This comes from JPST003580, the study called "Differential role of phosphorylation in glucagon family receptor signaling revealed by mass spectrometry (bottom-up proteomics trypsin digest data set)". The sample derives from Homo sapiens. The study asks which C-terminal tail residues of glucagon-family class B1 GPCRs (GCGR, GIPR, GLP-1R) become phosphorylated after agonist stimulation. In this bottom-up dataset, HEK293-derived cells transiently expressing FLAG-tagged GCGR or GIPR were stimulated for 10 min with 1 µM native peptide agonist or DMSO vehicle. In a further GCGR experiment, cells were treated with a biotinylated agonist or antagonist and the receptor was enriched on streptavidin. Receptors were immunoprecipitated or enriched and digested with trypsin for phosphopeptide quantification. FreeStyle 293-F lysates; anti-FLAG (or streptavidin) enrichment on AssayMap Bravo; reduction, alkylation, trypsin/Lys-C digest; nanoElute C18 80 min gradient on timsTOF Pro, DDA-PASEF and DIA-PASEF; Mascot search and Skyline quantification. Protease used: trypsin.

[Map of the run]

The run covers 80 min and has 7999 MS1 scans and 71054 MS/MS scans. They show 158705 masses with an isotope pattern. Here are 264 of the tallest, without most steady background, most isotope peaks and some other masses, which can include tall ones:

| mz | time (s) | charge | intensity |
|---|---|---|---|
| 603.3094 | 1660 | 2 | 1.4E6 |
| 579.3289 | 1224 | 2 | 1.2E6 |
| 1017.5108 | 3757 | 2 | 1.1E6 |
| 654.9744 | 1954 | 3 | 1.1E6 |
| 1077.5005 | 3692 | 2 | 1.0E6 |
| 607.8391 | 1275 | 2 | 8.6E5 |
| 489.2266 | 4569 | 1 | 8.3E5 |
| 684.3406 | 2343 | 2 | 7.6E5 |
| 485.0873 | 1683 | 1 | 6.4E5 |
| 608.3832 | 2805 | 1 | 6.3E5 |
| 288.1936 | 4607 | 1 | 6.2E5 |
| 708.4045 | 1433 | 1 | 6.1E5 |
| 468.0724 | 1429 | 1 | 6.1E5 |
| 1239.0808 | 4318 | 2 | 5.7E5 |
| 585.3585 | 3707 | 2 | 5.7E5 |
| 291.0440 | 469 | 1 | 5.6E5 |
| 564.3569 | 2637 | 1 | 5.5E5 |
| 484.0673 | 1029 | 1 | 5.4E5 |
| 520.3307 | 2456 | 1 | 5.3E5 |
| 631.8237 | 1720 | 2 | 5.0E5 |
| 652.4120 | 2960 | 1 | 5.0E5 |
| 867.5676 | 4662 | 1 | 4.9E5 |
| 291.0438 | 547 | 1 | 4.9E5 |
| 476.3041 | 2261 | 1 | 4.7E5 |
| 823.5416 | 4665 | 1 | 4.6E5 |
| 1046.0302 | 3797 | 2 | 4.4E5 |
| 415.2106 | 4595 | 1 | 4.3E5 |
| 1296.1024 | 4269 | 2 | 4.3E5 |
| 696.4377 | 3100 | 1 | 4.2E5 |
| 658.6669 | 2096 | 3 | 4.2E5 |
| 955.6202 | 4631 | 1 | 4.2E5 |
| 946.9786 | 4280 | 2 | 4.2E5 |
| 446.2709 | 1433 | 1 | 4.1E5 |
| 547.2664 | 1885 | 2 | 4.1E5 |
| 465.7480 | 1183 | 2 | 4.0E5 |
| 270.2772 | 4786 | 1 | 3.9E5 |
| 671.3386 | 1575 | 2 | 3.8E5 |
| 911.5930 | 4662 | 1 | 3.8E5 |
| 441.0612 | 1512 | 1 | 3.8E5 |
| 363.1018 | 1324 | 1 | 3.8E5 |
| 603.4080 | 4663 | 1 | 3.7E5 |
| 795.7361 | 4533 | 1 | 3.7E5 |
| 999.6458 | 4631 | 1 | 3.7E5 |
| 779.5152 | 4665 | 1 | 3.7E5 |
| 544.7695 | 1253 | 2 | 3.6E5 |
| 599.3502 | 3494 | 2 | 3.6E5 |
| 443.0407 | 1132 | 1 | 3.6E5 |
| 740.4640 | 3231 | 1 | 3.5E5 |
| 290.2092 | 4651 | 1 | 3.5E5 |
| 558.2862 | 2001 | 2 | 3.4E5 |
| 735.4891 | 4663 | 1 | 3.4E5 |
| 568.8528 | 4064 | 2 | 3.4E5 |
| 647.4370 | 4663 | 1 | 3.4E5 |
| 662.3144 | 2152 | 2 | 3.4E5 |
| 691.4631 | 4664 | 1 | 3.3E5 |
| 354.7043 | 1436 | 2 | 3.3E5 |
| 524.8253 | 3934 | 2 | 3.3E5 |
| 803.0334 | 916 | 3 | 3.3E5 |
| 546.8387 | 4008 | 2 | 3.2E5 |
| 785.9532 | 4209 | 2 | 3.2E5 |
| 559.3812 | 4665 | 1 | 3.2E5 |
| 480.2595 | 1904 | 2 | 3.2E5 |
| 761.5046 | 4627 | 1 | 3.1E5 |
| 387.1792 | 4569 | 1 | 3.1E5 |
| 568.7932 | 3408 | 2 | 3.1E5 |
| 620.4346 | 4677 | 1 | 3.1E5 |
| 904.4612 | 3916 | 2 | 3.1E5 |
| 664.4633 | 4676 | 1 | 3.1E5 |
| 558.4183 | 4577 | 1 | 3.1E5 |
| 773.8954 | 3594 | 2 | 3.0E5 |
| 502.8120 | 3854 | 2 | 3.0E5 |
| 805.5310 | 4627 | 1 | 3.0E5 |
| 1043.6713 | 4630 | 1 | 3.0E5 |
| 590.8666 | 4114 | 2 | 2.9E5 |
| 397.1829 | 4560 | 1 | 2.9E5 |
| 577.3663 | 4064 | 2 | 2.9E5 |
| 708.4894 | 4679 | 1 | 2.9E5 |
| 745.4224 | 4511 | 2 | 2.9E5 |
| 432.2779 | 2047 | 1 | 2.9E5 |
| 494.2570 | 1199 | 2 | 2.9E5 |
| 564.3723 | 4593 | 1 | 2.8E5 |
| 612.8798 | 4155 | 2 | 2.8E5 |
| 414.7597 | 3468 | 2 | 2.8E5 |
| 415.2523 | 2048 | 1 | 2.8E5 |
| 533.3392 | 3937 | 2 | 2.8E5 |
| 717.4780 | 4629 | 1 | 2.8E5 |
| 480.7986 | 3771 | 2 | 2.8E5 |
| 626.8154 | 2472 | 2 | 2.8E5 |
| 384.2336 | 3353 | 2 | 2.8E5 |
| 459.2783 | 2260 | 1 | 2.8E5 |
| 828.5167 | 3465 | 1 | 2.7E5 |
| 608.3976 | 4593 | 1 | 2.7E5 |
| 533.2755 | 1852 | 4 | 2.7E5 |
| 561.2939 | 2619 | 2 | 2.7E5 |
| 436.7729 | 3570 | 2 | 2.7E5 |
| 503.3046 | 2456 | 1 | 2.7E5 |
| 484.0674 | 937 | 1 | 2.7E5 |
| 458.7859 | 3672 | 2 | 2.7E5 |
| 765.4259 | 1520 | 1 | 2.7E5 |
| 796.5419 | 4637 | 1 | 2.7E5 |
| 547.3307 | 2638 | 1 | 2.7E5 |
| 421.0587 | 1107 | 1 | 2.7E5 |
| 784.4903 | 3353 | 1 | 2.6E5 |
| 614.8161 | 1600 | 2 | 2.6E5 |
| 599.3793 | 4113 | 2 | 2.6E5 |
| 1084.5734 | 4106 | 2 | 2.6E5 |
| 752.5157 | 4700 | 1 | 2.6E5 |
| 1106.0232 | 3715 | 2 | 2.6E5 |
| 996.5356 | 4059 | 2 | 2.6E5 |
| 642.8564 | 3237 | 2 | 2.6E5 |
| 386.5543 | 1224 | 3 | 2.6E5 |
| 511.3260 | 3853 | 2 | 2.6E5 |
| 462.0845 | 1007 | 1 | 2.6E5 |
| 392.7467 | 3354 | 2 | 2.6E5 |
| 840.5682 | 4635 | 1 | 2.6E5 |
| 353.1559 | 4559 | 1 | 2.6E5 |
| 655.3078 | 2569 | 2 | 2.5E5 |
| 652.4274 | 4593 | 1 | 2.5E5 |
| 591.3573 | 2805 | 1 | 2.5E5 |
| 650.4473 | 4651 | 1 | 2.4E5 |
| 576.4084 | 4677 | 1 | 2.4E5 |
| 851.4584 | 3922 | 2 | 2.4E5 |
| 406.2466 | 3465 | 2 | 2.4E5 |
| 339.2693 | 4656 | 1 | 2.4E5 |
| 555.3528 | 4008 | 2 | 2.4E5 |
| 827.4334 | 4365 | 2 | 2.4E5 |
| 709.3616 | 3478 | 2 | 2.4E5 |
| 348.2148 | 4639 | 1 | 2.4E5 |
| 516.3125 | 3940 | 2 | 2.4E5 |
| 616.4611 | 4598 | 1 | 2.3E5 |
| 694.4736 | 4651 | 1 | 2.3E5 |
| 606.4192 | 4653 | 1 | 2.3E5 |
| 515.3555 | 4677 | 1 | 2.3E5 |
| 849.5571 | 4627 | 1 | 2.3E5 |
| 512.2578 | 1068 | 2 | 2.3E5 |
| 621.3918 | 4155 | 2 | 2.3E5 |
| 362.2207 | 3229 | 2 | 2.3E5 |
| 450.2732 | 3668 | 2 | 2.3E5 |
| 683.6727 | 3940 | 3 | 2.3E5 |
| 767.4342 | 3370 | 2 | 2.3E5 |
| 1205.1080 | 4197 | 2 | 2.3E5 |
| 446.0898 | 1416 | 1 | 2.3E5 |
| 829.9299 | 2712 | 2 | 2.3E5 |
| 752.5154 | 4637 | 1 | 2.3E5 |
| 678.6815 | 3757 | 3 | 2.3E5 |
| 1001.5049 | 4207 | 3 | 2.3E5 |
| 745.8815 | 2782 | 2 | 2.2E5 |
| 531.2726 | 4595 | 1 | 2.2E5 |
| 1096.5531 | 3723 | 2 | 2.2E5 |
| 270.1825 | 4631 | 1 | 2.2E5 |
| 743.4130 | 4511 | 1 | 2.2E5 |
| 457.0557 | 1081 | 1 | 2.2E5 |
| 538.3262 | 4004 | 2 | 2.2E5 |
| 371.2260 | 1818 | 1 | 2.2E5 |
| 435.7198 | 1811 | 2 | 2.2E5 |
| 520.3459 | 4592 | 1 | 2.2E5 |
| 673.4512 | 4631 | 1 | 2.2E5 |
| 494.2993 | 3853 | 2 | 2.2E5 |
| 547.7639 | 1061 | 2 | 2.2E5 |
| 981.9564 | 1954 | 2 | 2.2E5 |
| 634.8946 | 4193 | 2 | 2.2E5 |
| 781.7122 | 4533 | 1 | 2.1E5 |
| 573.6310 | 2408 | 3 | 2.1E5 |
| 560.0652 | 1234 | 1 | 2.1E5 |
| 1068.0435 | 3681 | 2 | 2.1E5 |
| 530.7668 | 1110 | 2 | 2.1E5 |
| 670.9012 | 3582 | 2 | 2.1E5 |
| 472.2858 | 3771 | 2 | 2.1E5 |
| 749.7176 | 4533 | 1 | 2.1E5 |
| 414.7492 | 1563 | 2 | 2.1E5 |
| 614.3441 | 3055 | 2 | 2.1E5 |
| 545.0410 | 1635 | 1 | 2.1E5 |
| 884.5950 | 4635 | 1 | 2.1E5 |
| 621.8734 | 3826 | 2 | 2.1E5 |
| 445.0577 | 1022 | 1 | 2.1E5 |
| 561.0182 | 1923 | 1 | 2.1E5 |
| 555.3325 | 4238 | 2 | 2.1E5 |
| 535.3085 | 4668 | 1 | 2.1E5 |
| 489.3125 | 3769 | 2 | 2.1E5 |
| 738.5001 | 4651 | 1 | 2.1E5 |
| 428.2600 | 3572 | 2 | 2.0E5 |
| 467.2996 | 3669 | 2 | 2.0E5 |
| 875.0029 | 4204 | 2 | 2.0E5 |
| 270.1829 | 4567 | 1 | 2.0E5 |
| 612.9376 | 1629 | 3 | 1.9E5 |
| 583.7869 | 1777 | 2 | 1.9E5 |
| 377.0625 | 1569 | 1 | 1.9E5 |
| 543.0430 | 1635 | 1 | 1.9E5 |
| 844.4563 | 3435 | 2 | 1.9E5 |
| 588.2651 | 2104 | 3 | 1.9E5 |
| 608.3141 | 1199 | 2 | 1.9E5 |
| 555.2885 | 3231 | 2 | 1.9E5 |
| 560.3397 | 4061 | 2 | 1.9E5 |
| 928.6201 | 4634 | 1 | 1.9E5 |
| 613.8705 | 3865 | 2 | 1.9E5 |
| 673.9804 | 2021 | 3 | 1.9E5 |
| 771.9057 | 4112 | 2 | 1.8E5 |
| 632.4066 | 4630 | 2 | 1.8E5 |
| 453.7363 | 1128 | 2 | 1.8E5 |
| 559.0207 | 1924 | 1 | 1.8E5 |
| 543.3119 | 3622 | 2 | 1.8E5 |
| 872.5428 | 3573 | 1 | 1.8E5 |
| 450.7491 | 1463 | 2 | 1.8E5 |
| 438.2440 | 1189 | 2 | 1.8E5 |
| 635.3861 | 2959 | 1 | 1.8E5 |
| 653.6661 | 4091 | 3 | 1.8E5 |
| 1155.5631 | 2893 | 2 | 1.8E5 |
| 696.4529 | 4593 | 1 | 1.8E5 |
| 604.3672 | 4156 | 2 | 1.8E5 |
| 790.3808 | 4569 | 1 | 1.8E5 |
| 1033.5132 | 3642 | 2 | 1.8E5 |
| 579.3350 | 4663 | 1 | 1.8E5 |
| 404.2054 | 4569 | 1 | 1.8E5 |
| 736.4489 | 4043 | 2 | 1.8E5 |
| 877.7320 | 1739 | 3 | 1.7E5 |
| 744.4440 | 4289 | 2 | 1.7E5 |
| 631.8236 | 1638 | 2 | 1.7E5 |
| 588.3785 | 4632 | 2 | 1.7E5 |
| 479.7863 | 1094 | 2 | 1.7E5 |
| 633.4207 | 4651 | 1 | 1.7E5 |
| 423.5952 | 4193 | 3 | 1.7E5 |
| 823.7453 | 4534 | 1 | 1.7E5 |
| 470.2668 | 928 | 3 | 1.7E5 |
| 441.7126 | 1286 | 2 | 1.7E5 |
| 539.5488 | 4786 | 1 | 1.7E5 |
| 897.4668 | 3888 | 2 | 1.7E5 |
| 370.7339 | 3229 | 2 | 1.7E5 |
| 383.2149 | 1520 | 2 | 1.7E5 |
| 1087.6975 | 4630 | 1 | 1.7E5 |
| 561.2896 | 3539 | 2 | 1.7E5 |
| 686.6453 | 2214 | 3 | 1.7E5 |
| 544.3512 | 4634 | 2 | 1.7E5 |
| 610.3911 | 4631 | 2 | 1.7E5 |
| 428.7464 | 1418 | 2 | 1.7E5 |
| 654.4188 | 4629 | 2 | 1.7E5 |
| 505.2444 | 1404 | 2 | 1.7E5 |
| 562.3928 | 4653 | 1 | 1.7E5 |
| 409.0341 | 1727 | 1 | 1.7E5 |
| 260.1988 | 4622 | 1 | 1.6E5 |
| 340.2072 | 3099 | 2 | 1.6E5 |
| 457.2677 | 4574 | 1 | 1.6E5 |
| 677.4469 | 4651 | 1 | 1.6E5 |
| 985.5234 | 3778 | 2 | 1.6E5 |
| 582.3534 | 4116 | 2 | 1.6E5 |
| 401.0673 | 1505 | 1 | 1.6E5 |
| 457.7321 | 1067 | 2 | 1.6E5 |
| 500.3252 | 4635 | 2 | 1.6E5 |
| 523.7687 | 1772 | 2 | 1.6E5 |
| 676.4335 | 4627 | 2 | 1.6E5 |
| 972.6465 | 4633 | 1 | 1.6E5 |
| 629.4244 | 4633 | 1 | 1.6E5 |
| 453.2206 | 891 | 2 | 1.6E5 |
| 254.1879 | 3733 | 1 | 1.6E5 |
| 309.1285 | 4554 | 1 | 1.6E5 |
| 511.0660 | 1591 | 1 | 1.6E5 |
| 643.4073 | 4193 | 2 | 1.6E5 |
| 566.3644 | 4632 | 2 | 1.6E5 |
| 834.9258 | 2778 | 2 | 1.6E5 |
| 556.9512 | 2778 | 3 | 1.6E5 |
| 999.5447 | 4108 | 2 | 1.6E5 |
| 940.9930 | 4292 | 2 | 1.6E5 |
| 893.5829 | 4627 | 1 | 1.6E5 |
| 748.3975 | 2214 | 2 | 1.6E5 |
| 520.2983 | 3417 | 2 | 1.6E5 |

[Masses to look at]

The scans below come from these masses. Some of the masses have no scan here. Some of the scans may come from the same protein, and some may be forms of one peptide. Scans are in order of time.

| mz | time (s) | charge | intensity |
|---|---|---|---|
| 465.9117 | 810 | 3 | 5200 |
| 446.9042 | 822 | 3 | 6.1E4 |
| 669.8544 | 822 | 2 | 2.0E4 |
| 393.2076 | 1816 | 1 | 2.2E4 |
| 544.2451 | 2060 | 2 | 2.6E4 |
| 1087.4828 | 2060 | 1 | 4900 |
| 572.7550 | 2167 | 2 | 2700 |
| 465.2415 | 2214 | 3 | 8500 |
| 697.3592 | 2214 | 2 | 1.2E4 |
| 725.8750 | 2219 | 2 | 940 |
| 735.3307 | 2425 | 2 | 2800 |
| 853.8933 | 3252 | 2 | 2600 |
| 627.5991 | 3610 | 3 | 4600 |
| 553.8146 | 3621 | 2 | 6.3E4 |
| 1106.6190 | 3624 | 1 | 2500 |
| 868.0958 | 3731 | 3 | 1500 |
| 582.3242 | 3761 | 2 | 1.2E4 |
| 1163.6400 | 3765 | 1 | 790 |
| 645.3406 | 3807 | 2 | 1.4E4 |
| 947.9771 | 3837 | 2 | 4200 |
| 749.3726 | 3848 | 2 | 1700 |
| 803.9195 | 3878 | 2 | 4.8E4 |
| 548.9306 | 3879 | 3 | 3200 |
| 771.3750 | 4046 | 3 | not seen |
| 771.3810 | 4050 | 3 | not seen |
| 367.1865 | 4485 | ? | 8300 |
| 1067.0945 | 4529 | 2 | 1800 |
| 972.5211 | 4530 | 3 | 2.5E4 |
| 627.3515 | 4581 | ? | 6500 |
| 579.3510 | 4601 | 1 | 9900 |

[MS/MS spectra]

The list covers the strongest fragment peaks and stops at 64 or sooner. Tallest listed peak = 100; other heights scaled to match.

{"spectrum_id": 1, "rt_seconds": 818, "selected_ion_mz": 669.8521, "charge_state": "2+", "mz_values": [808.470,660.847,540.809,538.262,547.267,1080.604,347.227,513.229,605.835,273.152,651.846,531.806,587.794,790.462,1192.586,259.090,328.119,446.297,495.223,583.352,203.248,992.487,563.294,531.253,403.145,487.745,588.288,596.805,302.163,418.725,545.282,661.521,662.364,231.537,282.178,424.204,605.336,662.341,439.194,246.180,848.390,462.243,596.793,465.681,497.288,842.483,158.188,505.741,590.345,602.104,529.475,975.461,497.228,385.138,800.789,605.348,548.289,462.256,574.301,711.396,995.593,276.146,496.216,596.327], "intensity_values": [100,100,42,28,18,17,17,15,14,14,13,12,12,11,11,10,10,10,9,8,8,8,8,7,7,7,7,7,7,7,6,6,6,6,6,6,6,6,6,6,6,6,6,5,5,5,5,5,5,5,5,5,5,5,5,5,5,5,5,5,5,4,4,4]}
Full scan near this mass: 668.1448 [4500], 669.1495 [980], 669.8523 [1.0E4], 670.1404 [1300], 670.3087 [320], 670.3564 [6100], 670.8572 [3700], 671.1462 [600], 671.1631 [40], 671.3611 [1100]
Fragment ions: 246.180 y2; 259.090 b2; 328.119 b3-H2O; 347.227 y3; 385.138 b4-H2O; 403.145 b4; 446.297 y4; 462.243 internal PGAHV; 487.745 b10-H2O++; 497.288 y10++; 513.229 b5-H2O; 531.806 y11-H2O++; 538.262 b11-H2O++; 540.809 y11++; 547.267 b11++; 563.294 internal PGAHVT; 583.352 y5; 587.794 b12-H2O++; 588.288 b12-NH3++; 596.327 y12-H2O++; 596.805 b12++; 605.336 y12++; 660.847 precursor-H2O++; 790.462 y8-H2O; 808.470 y8; 975.461 b10-NH3; 992.487 b10; 1080.604 y11; 1192.586 b12
Shortlist:
1. EESGKPGAHVTVK (very strong)
Protein: Heterogeneous nuclear ribonucleoproteins A2/B1 (HNRNPA2B1, P22626)

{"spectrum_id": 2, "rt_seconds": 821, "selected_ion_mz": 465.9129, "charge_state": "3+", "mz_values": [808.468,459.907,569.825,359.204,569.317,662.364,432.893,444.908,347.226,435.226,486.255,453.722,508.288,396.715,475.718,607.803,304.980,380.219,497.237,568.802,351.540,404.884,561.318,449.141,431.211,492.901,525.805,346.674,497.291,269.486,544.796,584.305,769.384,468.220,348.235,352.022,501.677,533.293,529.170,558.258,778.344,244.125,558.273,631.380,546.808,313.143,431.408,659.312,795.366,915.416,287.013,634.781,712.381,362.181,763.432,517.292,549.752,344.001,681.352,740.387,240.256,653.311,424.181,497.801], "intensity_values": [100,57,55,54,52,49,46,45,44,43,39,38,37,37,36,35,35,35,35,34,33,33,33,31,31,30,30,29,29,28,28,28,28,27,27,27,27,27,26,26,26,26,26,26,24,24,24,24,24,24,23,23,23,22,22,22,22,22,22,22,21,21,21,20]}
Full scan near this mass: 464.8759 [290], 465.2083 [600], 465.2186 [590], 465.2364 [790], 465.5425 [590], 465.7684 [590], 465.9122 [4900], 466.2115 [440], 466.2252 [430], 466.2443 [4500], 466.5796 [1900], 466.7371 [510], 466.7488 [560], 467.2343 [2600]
Relative to scan 1, the neutral mass is about 57.03 Da heavier. Shared peaks include scan 1's y3 and y8. Moved by the same mass, divided by the ion's charge: scan 1's y10++ to 525.805, y11++ to 569.317.
Fragment ions: 347.226 y3; 459.907 precursor-H2O+++; 475.718 b9++; 497.291 y9++; 517.292 y10-NH3++; 525.805 y10++; 569.317 y11++; 795.366 b8-H2O; 808.468 y8
Shortlist:
1. EESGK(+57.02)PGAHVTVK (moderate)
2. EESGKPGAH(+57.02)VTVK (very weak)
These differ only in where the modification sits.
Protein: Heterogeneous nuclear ribonucleoproteins A2/B1 (HNRNPA2B1, P22626)

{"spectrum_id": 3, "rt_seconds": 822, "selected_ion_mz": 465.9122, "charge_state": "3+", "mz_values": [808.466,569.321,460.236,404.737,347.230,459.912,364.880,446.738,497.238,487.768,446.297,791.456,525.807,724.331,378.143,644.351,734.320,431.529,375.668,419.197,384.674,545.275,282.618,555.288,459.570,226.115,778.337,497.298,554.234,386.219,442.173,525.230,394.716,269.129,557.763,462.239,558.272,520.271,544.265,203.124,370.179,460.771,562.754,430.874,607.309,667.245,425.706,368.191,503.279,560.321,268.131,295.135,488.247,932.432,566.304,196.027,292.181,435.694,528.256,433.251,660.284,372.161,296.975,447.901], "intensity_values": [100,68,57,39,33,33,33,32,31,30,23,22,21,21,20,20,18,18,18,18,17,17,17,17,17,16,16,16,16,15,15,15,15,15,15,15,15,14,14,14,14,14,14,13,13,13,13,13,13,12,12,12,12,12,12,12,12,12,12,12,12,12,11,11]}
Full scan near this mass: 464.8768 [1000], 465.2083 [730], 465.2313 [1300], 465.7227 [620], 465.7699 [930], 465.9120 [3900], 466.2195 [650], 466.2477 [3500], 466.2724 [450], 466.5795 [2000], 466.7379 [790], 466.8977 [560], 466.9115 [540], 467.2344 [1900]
Compared with scan 1, the neutral mass is about 57.03 Da heavier. Shared peaks include scan 1's y3, y4 and y8. Moved by the same mass, divided by the ion's charge: that scan's y10++ to 525.807, y11++ to 569.321.
Fragment ions: 292.181 y5++; 347.230 y3; 404.737 y8++; 446.297 y4; 459.912 precursor-H2O+++; 460.236 precursor-NH3+++; 497.298 y9++; 525.807 y10++; 560.321 y11-H2O++; 569.321 y11++; 724.331 b7-H2O; 808.466 y8; 932.432 b9-H2O
Shortlist:
1. EESGK(+57.02)PGAHVTVK (moderate)
2. (+57.02)-EESGKPGAHVTVK (very weak)
These differ only in where the modification sits.
Protein: Heterogeneous nuclear ribonucleoproteins A2/B1 (HNRNPA2B1, P22626)

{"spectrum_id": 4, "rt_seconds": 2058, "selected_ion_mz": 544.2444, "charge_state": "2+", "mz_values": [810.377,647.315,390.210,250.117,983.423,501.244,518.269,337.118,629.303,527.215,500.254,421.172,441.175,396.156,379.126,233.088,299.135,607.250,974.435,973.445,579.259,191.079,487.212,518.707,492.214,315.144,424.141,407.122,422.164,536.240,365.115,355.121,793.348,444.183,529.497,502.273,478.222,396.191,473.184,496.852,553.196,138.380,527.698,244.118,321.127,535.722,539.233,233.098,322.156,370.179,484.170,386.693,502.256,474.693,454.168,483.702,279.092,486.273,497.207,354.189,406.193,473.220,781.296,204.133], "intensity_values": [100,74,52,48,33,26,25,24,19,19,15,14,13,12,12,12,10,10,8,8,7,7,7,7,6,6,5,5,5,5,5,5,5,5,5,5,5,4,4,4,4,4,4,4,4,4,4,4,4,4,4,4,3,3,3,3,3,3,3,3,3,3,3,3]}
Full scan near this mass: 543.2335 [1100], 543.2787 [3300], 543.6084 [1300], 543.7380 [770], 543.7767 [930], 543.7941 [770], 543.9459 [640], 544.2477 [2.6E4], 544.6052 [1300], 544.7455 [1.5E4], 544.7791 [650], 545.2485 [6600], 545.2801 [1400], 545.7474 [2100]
Fragment ions: 204.133 y2; 250.117 a2; 315.144 internal QW; 390.210 y3; 421.172 internal YEQ; 441.175 b3; 444.183 internal EQW; 478.222 y7-H2O++; 501.244 y4-NH3; 518.269 y4; 535.722 precursor-NH3++; 553.196 b4-NH3; 607.250 internal YEQW; 629.303 y5-H2O; 647.315 y5; 793.348 y6-NH3; 810.377 y6; 973.445 y7
Shortlist:
1. NYYEQWGK (very strong)
Protein: Heterogeneous nuclear ribonucleoproteins A2/B1 (HNRNPA2B1, P22626)

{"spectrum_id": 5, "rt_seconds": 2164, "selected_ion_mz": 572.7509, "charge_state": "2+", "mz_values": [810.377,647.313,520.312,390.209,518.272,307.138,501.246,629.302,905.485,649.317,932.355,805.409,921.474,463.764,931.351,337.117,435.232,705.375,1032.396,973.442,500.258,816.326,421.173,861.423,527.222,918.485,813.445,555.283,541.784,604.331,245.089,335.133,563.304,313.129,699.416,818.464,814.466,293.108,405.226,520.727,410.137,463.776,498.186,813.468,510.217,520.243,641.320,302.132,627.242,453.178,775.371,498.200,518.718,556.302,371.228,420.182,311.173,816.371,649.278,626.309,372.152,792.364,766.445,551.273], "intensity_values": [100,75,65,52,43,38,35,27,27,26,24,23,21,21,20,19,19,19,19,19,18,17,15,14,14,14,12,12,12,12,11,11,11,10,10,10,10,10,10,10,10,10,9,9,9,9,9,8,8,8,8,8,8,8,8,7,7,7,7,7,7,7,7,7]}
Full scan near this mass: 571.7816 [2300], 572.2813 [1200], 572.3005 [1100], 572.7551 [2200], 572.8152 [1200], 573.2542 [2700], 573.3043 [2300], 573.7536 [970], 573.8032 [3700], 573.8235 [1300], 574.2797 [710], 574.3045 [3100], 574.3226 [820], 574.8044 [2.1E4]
Compared with scan 4, the neutral mass is about 57.01 Da heavier. Recurring here: scan 4's y3, y4, y5, y6 and y7. Moved by the same mass: that scan's b3 to 498.200.
Fragment ions: 307.138 a2; 335.133 b2; 390.209 y3; 421.173 internal YEQ; 498.200 b3; 500.258 y4-H2O; 501.246 y4-NH3; 518.272 y4; 627.242 b4; 629.302 y5-H2O; 647.313 y5; 792.364 y6-H2O; 810.377 y6; 973.442 y7
Shortlist:
1. (+57.02)-NYYEQWGK (strong)
Protein: Heterogeneous nuclear ribonucleoproteins A2/B1 (HNRNPA2B1, P22626)

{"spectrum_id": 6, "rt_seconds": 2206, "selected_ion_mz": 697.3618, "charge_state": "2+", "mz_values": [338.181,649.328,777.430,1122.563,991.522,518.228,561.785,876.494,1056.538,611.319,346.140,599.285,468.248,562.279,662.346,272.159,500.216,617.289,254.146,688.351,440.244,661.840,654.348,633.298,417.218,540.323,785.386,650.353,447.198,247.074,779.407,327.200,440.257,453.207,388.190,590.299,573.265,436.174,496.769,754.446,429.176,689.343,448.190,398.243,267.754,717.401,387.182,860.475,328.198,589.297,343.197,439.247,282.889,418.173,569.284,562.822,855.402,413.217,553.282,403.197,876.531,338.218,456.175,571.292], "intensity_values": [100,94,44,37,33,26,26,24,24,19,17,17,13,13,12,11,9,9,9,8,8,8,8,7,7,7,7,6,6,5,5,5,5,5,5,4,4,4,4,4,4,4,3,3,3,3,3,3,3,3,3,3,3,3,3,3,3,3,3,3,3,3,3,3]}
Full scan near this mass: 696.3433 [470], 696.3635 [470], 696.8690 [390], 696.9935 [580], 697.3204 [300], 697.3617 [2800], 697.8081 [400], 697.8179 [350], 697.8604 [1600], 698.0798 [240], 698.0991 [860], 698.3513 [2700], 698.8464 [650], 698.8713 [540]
Fragment ions: 247.074 internal MD; 254.146 b3-H2O; 272.159 b3; 338.181 y2; 343.197 internal DVK; 346.140 internal VMD; 403.197 b4; 413.217 b8-NH3++; 453.207 y3; 500.216 b5-H2O; 518.228 b5; 561.785 y9++; 589.297 a6; 599.285 b6-H2O; 611.319 y10++; 617.289 b6; 649.328 y5; 661.840 y11++; 662.346 y11++ isotope; 688.351 precursor-H2O++; 777.430 y6; 876.494 y7; 991.522 y8; 1056.538 b10; 1122.563 y9
Shortlist:
1. ATVMDVKPVDYR (very strong)
Protein: Replication protein A 70 kDa DNA-binding subunit (RPA1, P27694)

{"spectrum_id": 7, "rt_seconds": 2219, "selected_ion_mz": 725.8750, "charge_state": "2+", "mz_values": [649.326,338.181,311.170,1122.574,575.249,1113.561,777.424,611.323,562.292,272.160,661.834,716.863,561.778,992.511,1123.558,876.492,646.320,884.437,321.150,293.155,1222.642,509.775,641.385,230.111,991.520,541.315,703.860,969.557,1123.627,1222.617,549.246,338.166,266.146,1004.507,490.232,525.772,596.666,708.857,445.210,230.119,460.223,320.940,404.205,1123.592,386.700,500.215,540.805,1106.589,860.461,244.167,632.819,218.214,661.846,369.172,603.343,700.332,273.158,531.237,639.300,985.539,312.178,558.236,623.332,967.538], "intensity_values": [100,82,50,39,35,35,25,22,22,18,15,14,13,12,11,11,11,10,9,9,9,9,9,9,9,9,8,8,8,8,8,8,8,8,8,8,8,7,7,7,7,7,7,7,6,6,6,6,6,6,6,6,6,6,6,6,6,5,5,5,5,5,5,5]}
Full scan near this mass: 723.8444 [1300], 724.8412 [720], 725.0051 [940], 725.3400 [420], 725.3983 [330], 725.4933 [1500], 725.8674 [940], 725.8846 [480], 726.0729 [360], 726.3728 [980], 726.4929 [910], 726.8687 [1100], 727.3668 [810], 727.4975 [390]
Relative to scan 6, the neutral mass is about 57.03 Da heavier. Shared peaks include that scan's y5, y6, y7, y8, y9, y9++, y10++ and y11++. Moved by the same mass: that scan's b4 to 460.223, b5 to 575.249, b10 to 1113.561.
Fragment ions: 230.111 b2; 311.170 b3-H2O; 321.150 y2-NH3; 338.181 y2; 445.210 internal VMDV; 460.223 b4; 561.778 y9++; 575.249 b5; 611.323 y10++; 649.326 y5; 661.846 y11++; 716.863 precursor-H2O++; 777.424 y6; 876.492 y7; 991.520 y8; 1113.561 b10; 1122.574 y9
Shortlist:
1. (+57.02)-ATVMDVKPVDYR (strong)
Protein: Replication protein A 70 kDa DNA-binding subunit (RPA1, P27694)

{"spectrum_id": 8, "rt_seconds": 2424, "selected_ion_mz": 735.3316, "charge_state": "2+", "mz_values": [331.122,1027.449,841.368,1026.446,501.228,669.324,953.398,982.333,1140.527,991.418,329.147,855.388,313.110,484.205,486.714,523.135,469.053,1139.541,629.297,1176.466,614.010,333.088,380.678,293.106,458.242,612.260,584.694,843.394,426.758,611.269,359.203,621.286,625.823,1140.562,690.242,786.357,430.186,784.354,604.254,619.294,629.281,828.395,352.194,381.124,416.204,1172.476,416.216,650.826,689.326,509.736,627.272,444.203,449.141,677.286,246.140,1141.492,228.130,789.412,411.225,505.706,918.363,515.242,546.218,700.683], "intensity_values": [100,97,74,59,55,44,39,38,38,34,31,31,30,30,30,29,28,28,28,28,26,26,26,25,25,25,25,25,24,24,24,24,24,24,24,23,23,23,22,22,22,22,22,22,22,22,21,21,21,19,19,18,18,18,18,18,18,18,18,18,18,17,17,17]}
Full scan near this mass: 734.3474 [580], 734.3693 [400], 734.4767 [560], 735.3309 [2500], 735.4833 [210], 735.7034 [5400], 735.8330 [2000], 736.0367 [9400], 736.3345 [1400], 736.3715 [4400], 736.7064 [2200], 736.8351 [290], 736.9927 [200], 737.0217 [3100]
Fragment ions: 313.110 b3-H2O; 329.147 y2; 331.122 b3; 444.203 b4; 484.205 b5-NH3; 501.228 b5; 611.269 b6-H2O; 612.260 b6-NH3; 629.297 b6; 669.324 y5; 784.354 y6; 841.368 y7; 1026.446 y9; 1139.541 y10; 1141.492 b11
Shortlist:
1. SENLGQGDKPDYF (very strong)
Protein: Replication protein A 70 kDa DNA-binding subunit (RPA1, P27694)

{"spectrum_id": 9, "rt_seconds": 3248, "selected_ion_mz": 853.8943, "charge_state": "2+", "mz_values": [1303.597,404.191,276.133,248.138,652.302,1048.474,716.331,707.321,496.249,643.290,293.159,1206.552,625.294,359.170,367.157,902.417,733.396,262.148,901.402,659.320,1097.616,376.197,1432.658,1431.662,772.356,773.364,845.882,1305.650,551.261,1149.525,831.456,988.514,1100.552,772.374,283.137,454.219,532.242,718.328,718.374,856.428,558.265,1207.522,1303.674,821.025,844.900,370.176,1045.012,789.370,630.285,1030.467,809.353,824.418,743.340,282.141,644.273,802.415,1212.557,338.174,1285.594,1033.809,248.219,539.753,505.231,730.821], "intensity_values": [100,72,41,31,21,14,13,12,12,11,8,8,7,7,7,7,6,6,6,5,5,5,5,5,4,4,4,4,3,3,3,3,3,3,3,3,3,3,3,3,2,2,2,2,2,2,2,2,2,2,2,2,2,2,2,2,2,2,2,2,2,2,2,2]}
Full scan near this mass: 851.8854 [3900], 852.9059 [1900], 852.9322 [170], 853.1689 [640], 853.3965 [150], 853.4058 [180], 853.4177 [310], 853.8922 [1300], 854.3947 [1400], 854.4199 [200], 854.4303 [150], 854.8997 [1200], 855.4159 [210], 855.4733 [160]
Fragment ions: 248.138 a2; 262.148 y2; 276.133 b2; 376.197 a3; 404.191 b3; 496.249 y4; 532.242 internal PGTFE; 558.265 b5; 625.294 y5; 643.290 y11-H2O++; 652.302 y11++; 659.320 b6; 707.321 y12-H2O++; 716.331 y12++; 743.340 y13-NH3++; 772.356 y6; 773.364 y6 isotope; 789.370 b7-NH3; 844.900 precursor-H2O++; 901.402 y7; 1030.467 y8-H2O; 1048.474 y8; 1149.525 y9; 1206.552 y10; 1285.594 y11-H2O; 1303.597 y11; 1431.662 y12; 1432.658 y12 isotope
Shortlist:
1. (+57.02)-FAQPGTFEFEYASR (moderate)
Protein: Paraspeckle component 1 (PSPC1, Q8WXF1), if the peptide is right

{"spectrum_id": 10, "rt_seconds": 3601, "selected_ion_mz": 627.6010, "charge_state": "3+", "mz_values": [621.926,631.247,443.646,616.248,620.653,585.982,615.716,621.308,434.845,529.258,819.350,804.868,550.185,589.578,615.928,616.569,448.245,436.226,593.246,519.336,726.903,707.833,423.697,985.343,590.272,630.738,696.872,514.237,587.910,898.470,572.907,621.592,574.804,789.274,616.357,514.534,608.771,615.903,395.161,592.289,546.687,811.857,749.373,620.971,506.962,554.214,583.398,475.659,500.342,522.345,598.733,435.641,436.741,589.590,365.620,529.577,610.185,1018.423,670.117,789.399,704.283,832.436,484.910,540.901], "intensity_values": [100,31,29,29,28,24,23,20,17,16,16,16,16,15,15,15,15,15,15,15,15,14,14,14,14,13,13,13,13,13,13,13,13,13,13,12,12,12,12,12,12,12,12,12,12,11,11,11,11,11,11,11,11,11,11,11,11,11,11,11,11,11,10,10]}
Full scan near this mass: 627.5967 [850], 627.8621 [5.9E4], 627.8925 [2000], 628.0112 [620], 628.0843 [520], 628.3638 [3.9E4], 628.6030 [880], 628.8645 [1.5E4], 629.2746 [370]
Fragment ions: 436.226 y3; 621.308 y5; 621.592 precursor-H2O+++; 621.926 precursor-NH3+++; 749.373 y6; 819.350 y13++; 985.343 b8
Shortlist:
1. NEQAFEEVFQNANFR, carrying a calcium ion in place of two protons (+37.947 Da) at an undetermined site (weak)
Protein: Replication protein A 70 kDa DNA-binding subunit (RPA1, P27694), if the peptide is right

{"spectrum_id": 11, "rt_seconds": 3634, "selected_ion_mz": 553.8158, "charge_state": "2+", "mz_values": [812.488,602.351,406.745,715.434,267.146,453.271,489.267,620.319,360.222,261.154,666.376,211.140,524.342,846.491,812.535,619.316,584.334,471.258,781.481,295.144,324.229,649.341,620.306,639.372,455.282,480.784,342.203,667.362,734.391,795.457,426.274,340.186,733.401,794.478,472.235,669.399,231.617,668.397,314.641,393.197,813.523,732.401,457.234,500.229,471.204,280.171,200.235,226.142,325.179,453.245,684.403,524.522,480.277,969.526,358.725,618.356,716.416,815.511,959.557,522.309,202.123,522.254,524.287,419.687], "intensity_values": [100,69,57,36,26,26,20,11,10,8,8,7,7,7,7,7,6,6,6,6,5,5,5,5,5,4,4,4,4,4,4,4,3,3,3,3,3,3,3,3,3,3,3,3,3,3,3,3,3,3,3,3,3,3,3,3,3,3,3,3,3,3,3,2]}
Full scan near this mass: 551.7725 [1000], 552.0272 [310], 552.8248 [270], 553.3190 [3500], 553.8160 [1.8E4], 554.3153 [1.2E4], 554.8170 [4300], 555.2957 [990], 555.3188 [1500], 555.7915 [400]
Fragment ions: 261.154 y2; 267.146 a2; 295.144 b2; 324.229 internal PLI; 342.203 internal IEV; 360.222 y3; 406.745 y7++; 453.271 internal PLIE; 471.258 y4-H2O; 472.235 y4-NH3; 480.277 y8++; 489.267 y4; 584.334 y5-H2O; 602.351 y5; 618.356 b5; 715.434 y6; 794.478 y7-H2O; 795.457 y7-NH3; 812.488 y7; 846.491 b7; 959.557 y8
Shortlist:
1. FFPLIEVNK (very strong)
Protein: Replication protein A 70 kDa DNA-binding subunit (RPA1, P27694)

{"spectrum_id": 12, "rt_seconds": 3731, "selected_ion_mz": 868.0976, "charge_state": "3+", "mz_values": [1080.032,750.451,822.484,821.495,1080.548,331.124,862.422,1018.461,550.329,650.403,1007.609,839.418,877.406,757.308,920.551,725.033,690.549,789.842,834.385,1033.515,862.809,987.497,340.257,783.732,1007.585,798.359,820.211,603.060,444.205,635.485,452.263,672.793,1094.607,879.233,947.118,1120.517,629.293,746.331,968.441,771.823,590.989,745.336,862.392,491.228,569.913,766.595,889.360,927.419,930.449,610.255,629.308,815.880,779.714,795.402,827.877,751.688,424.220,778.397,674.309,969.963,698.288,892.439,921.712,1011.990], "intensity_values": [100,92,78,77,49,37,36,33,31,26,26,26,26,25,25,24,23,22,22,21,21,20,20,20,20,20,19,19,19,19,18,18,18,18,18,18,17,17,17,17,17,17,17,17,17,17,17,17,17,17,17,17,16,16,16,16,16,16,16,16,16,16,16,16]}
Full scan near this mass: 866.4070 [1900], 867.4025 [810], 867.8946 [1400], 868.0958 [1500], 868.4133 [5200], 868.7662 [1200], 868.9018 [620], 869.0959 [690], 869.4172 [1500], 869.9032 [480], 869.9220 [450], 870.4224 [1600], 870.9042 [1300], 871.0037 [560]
Fragment ions: 331.124 b3; 444.205 b4; 452.263 y8-NH3++; 550.329 y4; 629.293 b6; 672.793 b12-NH3++; 746.331 b13-NH3++; 750.451 y6; 789.842 b14-NH3++; 798.359 b14++; 821.495 y7; 862.422 precursor-NH3+++; 920.551 y8; 968.441 b9-H2O; 987.497 y17++; 1007.585 y9; 1018.461 b19-NH3++; 1080.032 y19++; 1094.607 y10
Shortlist:
1. SENLGQGD(+57.02)KPDYFSSVATVVYLR (very weak)
2. SENLGQGDKPD(+57.02)YFSSVATVVYLR (very weak)
3. SENLGQGDK(+57.02)PDYFSSVATVVYLR (very weak)
These differ only in where the modification sits.
Protein: Replication protein A 70 kDa DNA-binding subunit (RPA1, P27694), if the peptide is right

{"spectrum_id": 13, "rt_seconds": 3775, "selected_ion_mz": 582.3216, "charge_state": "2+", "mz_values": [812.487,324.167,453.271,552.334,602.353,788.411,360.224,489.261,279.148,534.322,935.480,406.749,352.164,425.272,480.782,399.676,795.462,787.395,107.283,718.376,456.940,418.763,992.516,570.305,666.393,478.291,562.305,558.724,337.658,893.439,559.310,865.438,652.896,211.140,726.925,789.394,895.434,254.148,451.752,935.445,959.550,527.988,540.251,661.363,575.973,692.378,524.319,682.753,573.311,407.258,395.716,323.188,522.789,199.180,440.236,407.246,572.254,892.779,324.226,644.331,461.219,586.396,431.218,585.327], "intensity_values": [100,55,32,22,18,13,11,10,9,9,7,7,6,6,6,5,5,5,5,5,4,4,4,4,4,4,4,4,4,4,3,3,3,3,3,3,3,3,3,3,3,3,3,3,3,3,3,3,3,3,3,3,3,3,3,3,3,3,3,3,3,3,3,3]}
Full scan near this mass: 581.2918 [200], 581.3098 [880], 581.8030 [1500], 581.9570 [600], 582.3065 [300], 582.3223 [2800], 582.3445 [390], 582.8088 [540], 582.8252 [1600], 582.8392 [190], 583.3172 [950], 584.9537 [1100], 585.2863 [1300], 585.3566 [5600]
Relative to scan 11, the neutral mass is about 57.01 Da heavier. The peaks in common include that scan's y3, y4, y5, y7, y7++ and y8. Shifted by that mass: that scan's b2 to 352.164.
Fragment ions: 324.167 a2; 324.226 internal PLI; 352.164 b2; 360.224 y3; 406.749 y7++; 453.271 internal PLIE; 489.261 y4; 562.305 b4; 573.311 precursor-H2O++; 585.327 y5-NH3; 602.353 y5; 795.462 y7-NH3; 812.487 y7; 959.550 y8
Shortlist:
1. (+57.02)-FFPLIEVNK (strong)
Protein: Replication protein A 70 kDa DNA-binding subunit (RPA1, P27694)

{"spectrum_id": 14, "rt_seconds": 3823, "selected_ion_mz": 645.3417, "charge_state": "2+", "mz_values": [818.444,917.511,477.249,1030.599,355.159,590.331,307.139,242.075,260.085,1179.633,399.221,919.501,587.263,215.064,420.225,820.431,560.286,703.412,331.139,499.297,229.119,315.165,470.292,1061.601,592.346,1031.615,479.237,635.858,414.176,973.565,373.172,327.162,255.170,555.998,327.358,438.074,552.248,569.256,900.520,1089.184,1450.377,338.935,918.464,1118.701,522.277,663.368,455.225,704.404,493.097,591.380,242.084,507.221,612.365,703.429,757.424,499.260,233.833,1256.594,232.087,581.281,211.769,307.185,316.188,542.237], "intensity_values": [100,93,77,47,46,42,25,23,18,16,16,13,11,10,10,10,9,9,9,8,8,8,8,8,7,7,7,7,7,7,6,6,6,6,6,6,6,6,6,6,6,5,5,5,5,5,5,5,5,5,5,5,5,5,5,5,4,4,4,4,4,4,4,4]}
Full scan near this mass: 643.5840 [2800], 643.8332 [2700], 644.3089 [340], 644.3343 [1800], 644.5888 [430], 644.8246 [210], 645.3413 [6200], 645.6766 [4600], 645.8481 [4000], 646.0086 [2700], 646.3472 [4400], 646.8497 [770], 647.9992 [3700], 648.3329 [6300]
Fragment ions: 229.119 internal DI; 242.075 b2-H2O; 260.085 b2; 307.139 y2; 355.159 b3-H2O; 373.172 b3; 399.221 internal DIIG; 420.225 y3; 477.249 y4; 569.256 b5-H2O; 587.263 b5; 590.331 y5; 703.412 y6; 818.444 y7; 917.511 y8; 1030.599 y9
Shortlist:
1. (+57.02)-DSLVDIIGIC(+57.02)K (moderate)
2. D(+57.02)SLVDIIGIC(+57.02)K (very weak)
These differ only in where the modification sits.
Protein: Replication protein A 70 kDa DNA-binding subunit (RPA1, P27694), if the peptide is right

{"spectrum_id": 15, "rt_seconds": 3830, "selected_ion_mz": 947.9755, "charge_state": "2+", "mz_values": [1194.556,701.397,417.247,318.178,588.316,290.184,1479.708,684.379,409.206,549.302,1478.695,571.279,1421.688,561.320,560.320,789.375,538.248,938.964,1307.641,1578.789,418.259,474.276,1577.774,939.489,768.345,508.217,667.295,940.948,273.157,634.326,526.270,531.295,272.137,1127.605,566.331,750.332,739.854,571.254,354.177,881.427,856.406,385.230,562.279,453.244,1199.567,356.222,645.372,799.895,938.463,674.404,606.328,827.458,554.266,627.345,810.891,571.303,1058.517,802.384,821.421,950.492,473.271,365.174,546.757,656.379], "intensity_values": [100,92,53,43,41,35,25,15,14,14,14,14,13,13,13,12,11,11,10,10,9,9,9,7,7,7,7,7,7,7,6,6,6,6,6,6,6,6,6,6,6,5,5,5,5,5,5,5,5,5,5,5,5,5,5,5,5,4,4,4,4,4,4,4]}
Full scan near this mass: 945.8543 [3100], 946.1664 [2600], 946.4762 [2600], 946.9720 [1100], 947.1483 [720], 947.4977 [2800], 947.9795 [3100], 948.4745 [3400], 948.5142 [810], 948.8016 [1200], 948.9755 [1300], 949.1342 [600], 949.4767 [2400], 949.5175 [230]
Fragment ions: 290.184 a2; 318.178 b2; 409.206 y3; 417.247 b3; 474.276 b4; 538.248 y4; 560.320 a5; 571.279 b5-NH3; 588.316 b5; 667.295 y5; 684.379 b6-NH3; 701.397 b6; 739.854 y13++; 750.332 y6-H2O; 768.345 y6; 789.375 y14++; 881.427 y7; 938.964 precursor-H2O++; 1127.605 b10; 1194.556 y10; 1307.641 y11; 1421.688 y12; 1478.695 y13; 1479.708 y13 isotope; 1577.774 y14; 1578.789 y14 isotope
Shortlist:
1. (+57.02)-LFVGNLPTDITEEDFK (moderate)
Protein: Paraspeckle component 1 (PSPC1, Q8WXF1), if the peptide is right

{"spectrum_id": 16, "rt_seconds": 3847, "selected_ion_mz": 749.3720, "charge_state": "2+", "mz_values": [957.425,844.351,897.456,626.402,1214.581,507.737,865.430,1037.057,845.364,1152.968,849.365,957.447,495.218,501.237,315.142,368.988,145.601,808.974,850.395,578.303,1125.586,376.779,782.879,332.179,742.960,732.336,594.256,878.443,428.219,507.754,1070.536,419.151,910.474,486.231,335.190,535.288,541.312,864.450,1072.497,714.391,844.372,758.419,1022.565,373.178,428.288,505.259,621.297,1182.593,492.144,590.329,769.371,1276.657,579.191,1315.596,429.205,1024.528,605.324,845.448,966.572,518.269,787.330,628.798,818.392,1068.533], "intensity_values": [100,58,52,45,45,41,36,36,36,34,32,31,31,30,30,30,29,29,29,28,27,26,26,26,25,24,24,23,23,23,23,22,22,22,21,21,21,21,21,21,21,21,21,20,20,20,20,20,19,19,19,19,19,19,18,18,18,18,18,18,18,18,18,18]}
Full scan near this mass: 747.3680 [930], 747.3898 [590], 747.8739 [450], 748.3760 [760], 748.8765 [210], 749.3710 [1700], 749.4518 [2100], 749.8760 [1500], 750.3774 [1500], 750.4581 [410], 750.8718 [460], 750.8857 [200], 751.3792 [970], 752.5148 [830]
Fragment ions: 335.190 y3; 428.219 b4; 495.218 y4; 541.312 b5; 628.798 y10++; 787.330 y6; 844.351 y7; 957.425 y8; 1070.536 y9
Shortlist:
1. GALWILGEYC(+57.02)STK (very strong)
Protein: Coatomer subunit beta (COPB1, P53618)

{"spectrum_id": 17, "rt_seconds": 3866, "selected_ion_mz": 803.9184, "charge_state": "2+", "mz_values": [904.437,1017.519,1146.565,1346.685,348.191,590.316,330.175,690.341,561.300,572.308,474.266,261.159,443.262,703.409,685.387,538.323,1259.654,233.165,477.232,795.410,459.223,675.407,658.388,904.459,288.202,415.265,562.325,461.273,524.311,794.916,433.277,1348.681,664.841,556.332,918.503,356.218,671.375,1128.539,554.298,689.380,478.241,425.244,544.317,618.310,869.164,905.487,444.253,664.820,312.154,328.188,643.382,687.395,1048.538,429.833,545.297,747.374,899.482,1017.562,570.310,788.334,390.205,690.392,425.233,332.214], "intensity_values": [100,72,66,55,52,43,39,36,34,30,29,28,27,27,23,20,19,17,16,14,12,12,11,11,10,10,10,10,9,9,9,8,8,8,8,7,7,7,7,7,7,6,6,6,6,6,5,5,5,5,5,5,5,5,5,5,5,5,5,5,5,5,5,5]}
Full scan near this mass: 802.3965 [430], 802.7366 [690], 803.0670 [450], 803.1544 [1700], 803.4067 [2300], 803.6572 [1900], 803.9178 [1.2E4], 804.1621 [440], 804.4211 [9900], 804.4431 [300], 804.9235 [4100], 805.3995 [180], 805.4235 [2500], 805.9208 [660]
Fragment ions: 233.165 a2; 261.159 b2; 288.202 y2; 328.188 internal LVD; 330.175 b3-H2O; 348.191 b3; 356.218 internal LEL; 433.277 a4; 443.262 b4-H2O; 461.273 b4; 474.266 y4; 477.232 internal FSLE; 561.300 y5; 562.325 a5; 572.308 b5-H2O; 590.316 b5; 664.841 y12-H2O++; 675.407 a6; 685.387 b6-H2O; 690.341 y6; 703.409 b6; 747.374 y13++; 788.334 y7-NH3; 794.916 precursor-H2O++; 795.410 precursor-NH3++; 899.482 b8-H2O; 904.437 y8; 1017.519 y9; 1128.539 y10-H2O; 1146.565 y10; 1259.654 y11; 1346.685 y12
Shortlist:
1. LFSLELVDESGEIR (very strong)
Protein: Replication protein A 70 kDa DNA-binding subunit (RPA1, P27694)

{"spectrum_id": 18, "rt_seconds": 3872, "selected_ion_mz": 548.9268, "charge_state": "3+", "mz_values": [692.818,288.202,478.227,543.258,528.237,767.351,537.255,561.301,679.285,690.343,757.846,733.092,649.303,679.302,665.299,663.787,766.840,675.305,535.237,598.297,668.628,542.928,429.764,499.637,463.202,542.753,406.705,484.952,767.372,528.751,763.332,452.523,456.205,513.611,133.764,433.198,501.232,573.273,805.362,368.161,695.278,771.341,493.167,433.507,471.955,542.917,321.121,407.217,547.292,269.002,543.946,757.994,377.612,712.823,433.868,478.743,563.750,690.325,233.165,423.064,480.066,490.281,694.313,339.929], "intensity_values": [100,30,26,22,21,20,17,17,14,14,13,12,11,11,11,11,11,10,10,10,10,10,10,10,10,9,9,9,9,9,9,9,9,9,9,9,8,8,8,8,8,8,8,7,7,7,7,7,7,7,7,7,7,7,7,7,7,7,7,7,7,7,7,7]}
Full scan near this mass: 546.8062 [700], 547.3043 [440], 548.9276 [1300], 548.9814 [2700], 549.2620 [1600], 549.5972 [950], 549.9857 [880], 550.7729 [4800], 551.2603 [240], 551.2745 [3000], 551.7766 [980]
Fragment ions: 233.165 a2; 288.202 y2; 528.237 y9++; 542.928 precursor-H2O+++; 543.258 precursor-NH3+++; 561.301 y5; 649.303 y11++; 690.343 y6; 692.818 y12++; 757.846 y13-NH3++
Shortlist:
1. LFSLELVDESGEIR, carrying a calcium ion in place of two protons (+37.947 Da) at an undetermined site (weak)
Protein: Replication protein A 70 kDa DNA-binding subunit (RPA1, P27694), if the peptide is right

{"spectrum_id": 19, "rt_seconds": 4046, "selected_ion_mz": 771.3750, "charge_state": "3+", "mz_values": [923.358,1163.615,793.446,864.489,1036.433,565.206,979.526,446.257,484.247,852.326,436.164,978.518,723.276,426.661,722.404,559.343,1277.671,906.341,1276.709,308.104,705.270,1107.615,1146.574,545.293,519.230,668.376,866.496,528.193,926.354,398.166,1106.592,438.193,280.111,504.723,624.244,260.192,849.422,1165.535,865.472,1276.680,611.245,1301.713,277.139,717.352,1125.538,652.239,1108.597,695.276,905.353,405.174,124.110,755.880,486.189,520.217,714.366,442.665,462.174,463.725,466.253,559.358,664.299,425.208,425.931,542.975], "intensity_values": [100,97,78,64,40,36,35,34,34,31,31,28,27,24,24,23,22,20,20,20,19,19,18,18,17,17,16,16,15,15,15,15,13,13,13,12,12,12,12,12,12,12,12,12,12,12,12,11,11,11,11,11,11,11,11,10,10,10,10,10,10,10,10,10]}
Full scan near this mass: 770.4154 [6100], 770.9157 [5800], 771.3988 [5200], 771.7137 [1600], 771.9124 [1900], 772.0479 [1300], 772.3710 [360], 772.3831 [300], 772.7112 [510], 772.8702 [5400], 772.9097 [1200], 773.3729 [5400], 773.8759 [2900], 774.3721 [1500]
Fragment ions: 260.192 y2; 280.111 a2; 308.104 b2; 405.174 internal FQE; 436.164 b3; 446.257 y4; 545.293 y10-NH3++; 559.343 y5; 565.206 b4; 624.244 a5; 652.239 b5; 695.276 a6; 705.270 b6-H2O; 722.404 y6; 723.276 b6; 793.446 y7; 852.326 b7; 864.489 y8; 865.472 y17-H2O++; 905.353 b8-H2O; 906.341 b8-NH3; 923.358 b8; 978.518 y9; 979.526 y9 isotope; 1036.433 b9; 1106.592 y10; 1146.574 y11-NH3; 1163.615 y11; 1276.680 y12
Shortlist:
1. C(+57.02)FQESAEAILGQNAAYLGELK (very strong)
Protein: Replication protein A 70 kDa DNA-binding subunit (RPA1, P27694)

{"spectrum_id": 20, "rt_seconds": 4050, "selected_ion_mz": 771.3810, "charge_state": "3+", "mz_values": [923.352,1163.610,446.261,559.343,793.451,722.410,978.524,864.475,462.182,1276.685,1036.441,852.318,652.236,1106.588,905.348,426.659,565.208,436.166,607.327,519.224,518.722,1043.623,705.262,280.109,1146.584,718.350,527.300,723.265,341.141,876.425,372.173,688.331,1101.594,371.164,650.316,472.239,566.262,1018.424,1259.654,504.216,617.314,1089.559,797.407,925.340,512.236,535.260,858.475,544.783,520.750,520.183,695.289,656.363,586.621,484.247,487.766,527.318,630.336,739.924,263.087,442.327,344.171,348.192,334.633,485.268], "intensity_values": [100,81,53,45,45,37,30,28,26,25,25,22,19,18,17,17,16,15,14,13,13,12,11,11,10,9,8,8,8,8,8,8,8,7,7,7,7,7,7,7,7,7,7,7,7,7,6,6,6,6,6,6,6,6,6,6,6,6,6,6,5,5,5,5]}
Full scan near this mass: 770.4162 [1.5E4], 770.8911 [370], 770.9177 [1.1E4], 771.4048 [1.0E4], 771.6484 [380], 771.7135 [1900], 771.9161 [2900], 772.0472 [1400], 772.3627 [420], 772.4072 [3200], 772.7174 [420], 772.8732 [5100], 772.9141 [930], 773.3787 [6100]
Same precursor as scan 19 and at about the same time. Shared peaks include that scan's y5, y6, y7, y8, y9, y10, y11 and y12.
Fragment ions: 280.109 a2; 348.192 internal AYL; 436.166 b3; 446.261 y4; 544.783 y10-H2O++; 559.343 y5; 565.208 b4; 630.336 y12-NH3++; 652.236 b5; 705.262 b6-H2O; 722.410 y6; 723.265 b6; 793.451 y7; 852.318 b7; 864.475 y8; 905.348 b8-H2O; 923.352 b8; 978.524 y9; 1018.424 b9-H2O; 1036.441 b9; 1089.559 y10-NH3; 1106.588 y10; 1146.584 y11-NH3; 1163.610 y11; 1259.654 y12-NH3; 1276.685 y12
Shortlist:
1. C(+57.02)FQESAEAILGQNAAYLGELK (very strong)
Protein: Replication protein A 70 kDa DNA-binding subunit (RPA1, P27694)

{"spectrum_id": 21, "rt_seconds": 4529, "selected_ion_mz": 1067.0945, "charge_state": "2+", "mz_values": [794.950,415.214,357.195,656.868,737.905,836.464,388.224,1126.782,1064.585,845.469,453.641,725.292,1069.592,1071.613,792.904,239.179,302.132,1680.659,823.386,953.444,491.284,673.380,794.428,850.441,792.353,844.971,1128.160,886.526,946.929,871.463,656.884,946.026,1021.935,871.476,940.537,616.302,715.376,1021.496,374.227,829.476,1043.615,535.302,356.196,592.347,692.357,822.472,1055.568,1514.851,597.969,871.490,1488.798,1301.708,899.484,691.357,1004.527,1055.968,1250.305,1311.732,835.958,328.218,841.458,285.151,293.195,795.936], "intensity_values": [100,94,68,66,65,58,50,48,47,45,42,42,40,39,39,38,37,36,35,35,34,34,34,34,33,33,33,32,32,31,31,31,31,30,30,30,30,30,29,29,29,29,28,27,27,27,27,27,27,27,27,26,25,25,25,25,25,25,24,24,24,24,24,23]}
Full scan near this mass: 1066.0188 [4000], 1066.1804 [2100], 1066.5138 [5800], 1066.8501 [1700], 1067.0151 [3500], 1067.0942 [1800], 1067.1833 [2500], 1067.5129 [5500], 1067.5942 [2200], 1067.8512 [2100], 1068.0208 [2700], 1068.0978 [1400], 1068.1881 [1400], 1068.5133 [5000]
Fragment ions: 285.151 b4; 356.196 b5; 374.227 y3; 715.376 b8; 822.472 y7; 899.484 b10; 1064.585 y9; 1069.592 b12; 1311.732 b14
Shortlist:
1. VGAGAPVYLAAVLEYLTAEIL (strong)
Protein: Histone H2AX (H2AX, P16104) (or a close relative)

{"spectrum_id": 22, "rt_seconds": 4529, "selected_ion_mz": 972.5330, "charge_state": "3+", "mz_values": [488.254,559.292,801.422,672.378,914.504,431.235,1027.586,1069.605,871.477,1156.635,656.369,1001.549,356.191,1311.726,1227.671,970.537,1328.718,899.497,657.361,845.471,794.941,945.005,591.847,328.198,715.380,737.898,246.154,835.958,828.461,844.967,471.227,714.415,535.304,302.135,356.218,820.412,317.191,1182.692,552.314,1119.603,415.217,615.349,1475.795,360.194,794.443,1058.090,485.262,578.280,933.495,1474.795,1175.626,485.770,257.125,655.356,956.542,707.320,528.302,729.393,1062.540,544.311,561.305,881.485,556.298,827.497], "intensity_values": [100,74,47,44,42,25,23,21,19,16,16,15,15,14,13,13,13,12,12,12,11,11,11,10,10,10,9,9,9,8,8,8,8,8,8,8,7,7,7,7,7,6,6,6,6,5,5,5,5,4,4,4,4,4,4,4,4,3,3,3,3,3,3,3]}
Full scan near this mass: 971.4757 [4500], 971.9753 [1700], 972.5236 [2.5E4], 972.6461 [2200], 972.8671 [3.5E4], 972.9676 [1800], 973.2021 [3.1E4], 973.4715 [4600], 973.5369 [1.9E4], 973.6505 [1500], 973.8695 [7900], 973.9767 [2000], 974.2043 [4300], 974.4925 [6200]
Against scan 21, the neutral mass is about 782.40 Da heavier. Shared peaks include scan 21's b5, b8, b10, b12 and b14. Moved by the same mass: scan 21's y3 to 1156.635 (y11 here).
Fragment ions: 246.154 y2; 257.125 internal NAA; 302.135 internal TAE; 317.191 y3; 328.198 a5; 356.191 b5; 356.218 internal EIL; 360.194 internal PVY; 415.217 internal LTAE; 431.235 y4; 471.227 y5-NH3; 485.262 internal EILE; 488.254 y5; 544.311 internal PVYLA; 552.314 b7; 559.292 y6; 615.349 internal PVYLAA; 655.356 y7-NH3; 672.378 y7; 715.380 b8; 801.422 y8; 828.461 b9; 881.485 b10-H2O; 899.497 b10; 914.504 y9; 970.537 b11; 1027.586 y10; 1069.605 b12; 1156.635 y11; 1182.692 b13; 1227.671 y12; 1311.726 b14; 1328.718 y13; 1474.795 b15; 1475.795 b15 isotope
Shortlist:
1. VGAGAPVYLAAVLEYLTAEILELAGNAAR (very strong)
Protein: Histone H2AX (H2AX, P16104) (or a close relative)

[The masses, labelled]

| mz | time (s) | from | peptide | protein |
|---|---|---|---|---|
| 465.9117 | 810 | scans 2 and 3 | EESGK(+57.02)PGAHVTVK (site uncertain) | HNRNPA2B1 |
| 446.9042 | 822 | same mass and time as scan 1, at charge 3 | EESGKPGAHVTVK | HNRNPA2B1 |
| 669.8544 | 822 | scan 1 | EESGKPGAHVTVK | HNRNPA2B1 |
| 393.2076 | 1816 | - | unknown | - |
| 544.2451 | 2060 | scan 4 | NYYEQWGK | HNRNPA2B1 |
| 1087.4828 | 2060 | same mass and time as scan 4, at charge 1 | NYYEQWGK | HNRNPA2B1 |
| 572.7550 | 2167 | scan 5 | (+57.02)-NYYEQWGK | HNRNPA2B1 |
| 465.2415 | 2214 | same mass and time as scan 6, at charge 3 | ATVMDVKPVDYR | RPA1 |
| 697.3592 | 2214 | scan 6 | ATVMDVKPVDYR | RPA1 |
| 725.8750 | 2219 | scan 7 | (+57.02)-ATVMDVKPVDYR | RPA1 |
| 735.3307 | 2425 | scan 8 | SENLGQGDKPDYF | RPA1 |
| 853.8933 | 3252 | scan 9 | (+57.02)-FAQPGTFEFEYASR (uncertain) | PSPC1, if the peptide is right |
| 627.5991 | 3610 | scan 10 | NEQAFEEVFQNANFR + a calcium ion in place of two protons (+37.947 Da) (site open) (only a guess) | RPA1, if the peptide is right |
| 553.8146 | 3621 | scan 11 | FFPLIEVNK | RPA1 |
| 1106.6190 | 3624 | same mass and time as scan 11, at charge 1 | FFPLIEVNK | RPA1 |
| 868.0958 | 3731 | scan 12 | SENLGQGD(+57.02)KPDYFSSVATVVYLR (only a guess) | RPA1, if the peptide is right |
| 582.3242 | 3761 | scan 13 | (+57.02)-FFPLIEVNK | RPA1 |
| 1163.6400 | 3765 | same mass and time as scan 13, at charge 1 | (+57.02)-FFPLIEVNK | RPA1 |
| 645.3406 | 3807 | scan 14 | (+57.02)-DSLVDIIGIC(+57.02)K (uncertain) | RPA1, if the peptide is right |
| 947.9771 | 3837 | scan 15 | (+57.02)-LFVGNLPTDITEEDFK (uncertain) | PSPC1, if the peptide is right |
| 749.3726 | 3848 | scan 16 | GALWILGEYC(+57.02)STK | COPB1 |
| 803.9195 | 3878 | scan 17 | LFSLELVDESGEIR | RPA1 |
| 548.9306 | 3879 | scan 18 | LFSLELVDESGEIR plus a calcium ion in place of two protons (+37.947 Da), site not determined (only a guess) | RPA1, if the peptide is right |
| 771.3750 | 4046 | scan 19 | C(+57.02)FQESAEAILGQNAAYLGELK | RPA1 |
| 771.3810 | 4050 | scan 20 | C(+57.02)FQESAEAILGQNAAYLGELK | RPA1 |
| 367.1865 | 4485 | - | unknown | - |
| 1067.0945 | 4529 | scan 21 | VGAGAPVYLAAVLEYLTAEIL | H2AX (or a close relative) |
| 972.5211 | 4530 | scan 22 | VGAGAPVYLAAVLEYLTAEILELAGNAAR | H2AX (or a close relative) |
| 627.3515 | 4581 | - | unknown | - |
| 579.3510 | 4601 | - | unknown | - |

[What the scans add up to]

- Scans 1, 2, 3, 4 and 5: 2 peptides of Heterogeneous nuclear ribonucleoproteins A2/B1 (HNRNPA2B1, P22626). These scans cover residues 39-46 and 100-112 of its 353 residues.
- Scans 6, 7, 8, 11, 13, 17, 19 and 20: 5 peptides of Replication protein A 70 kDa DNA-binding subunit (RPA1, P27694). These scans cover residues 221-234, 245-253, 450-462, 531-551 and 589-600 of its 616 residues. Scans 10, 12, 14 and 18 may belong here too.
- Scans 21 and 22: 2 peptides of Histone H2AX (H2AX, P16104). These scans cover residues 44-72 of its 143 residues. Each could also come from a close relative.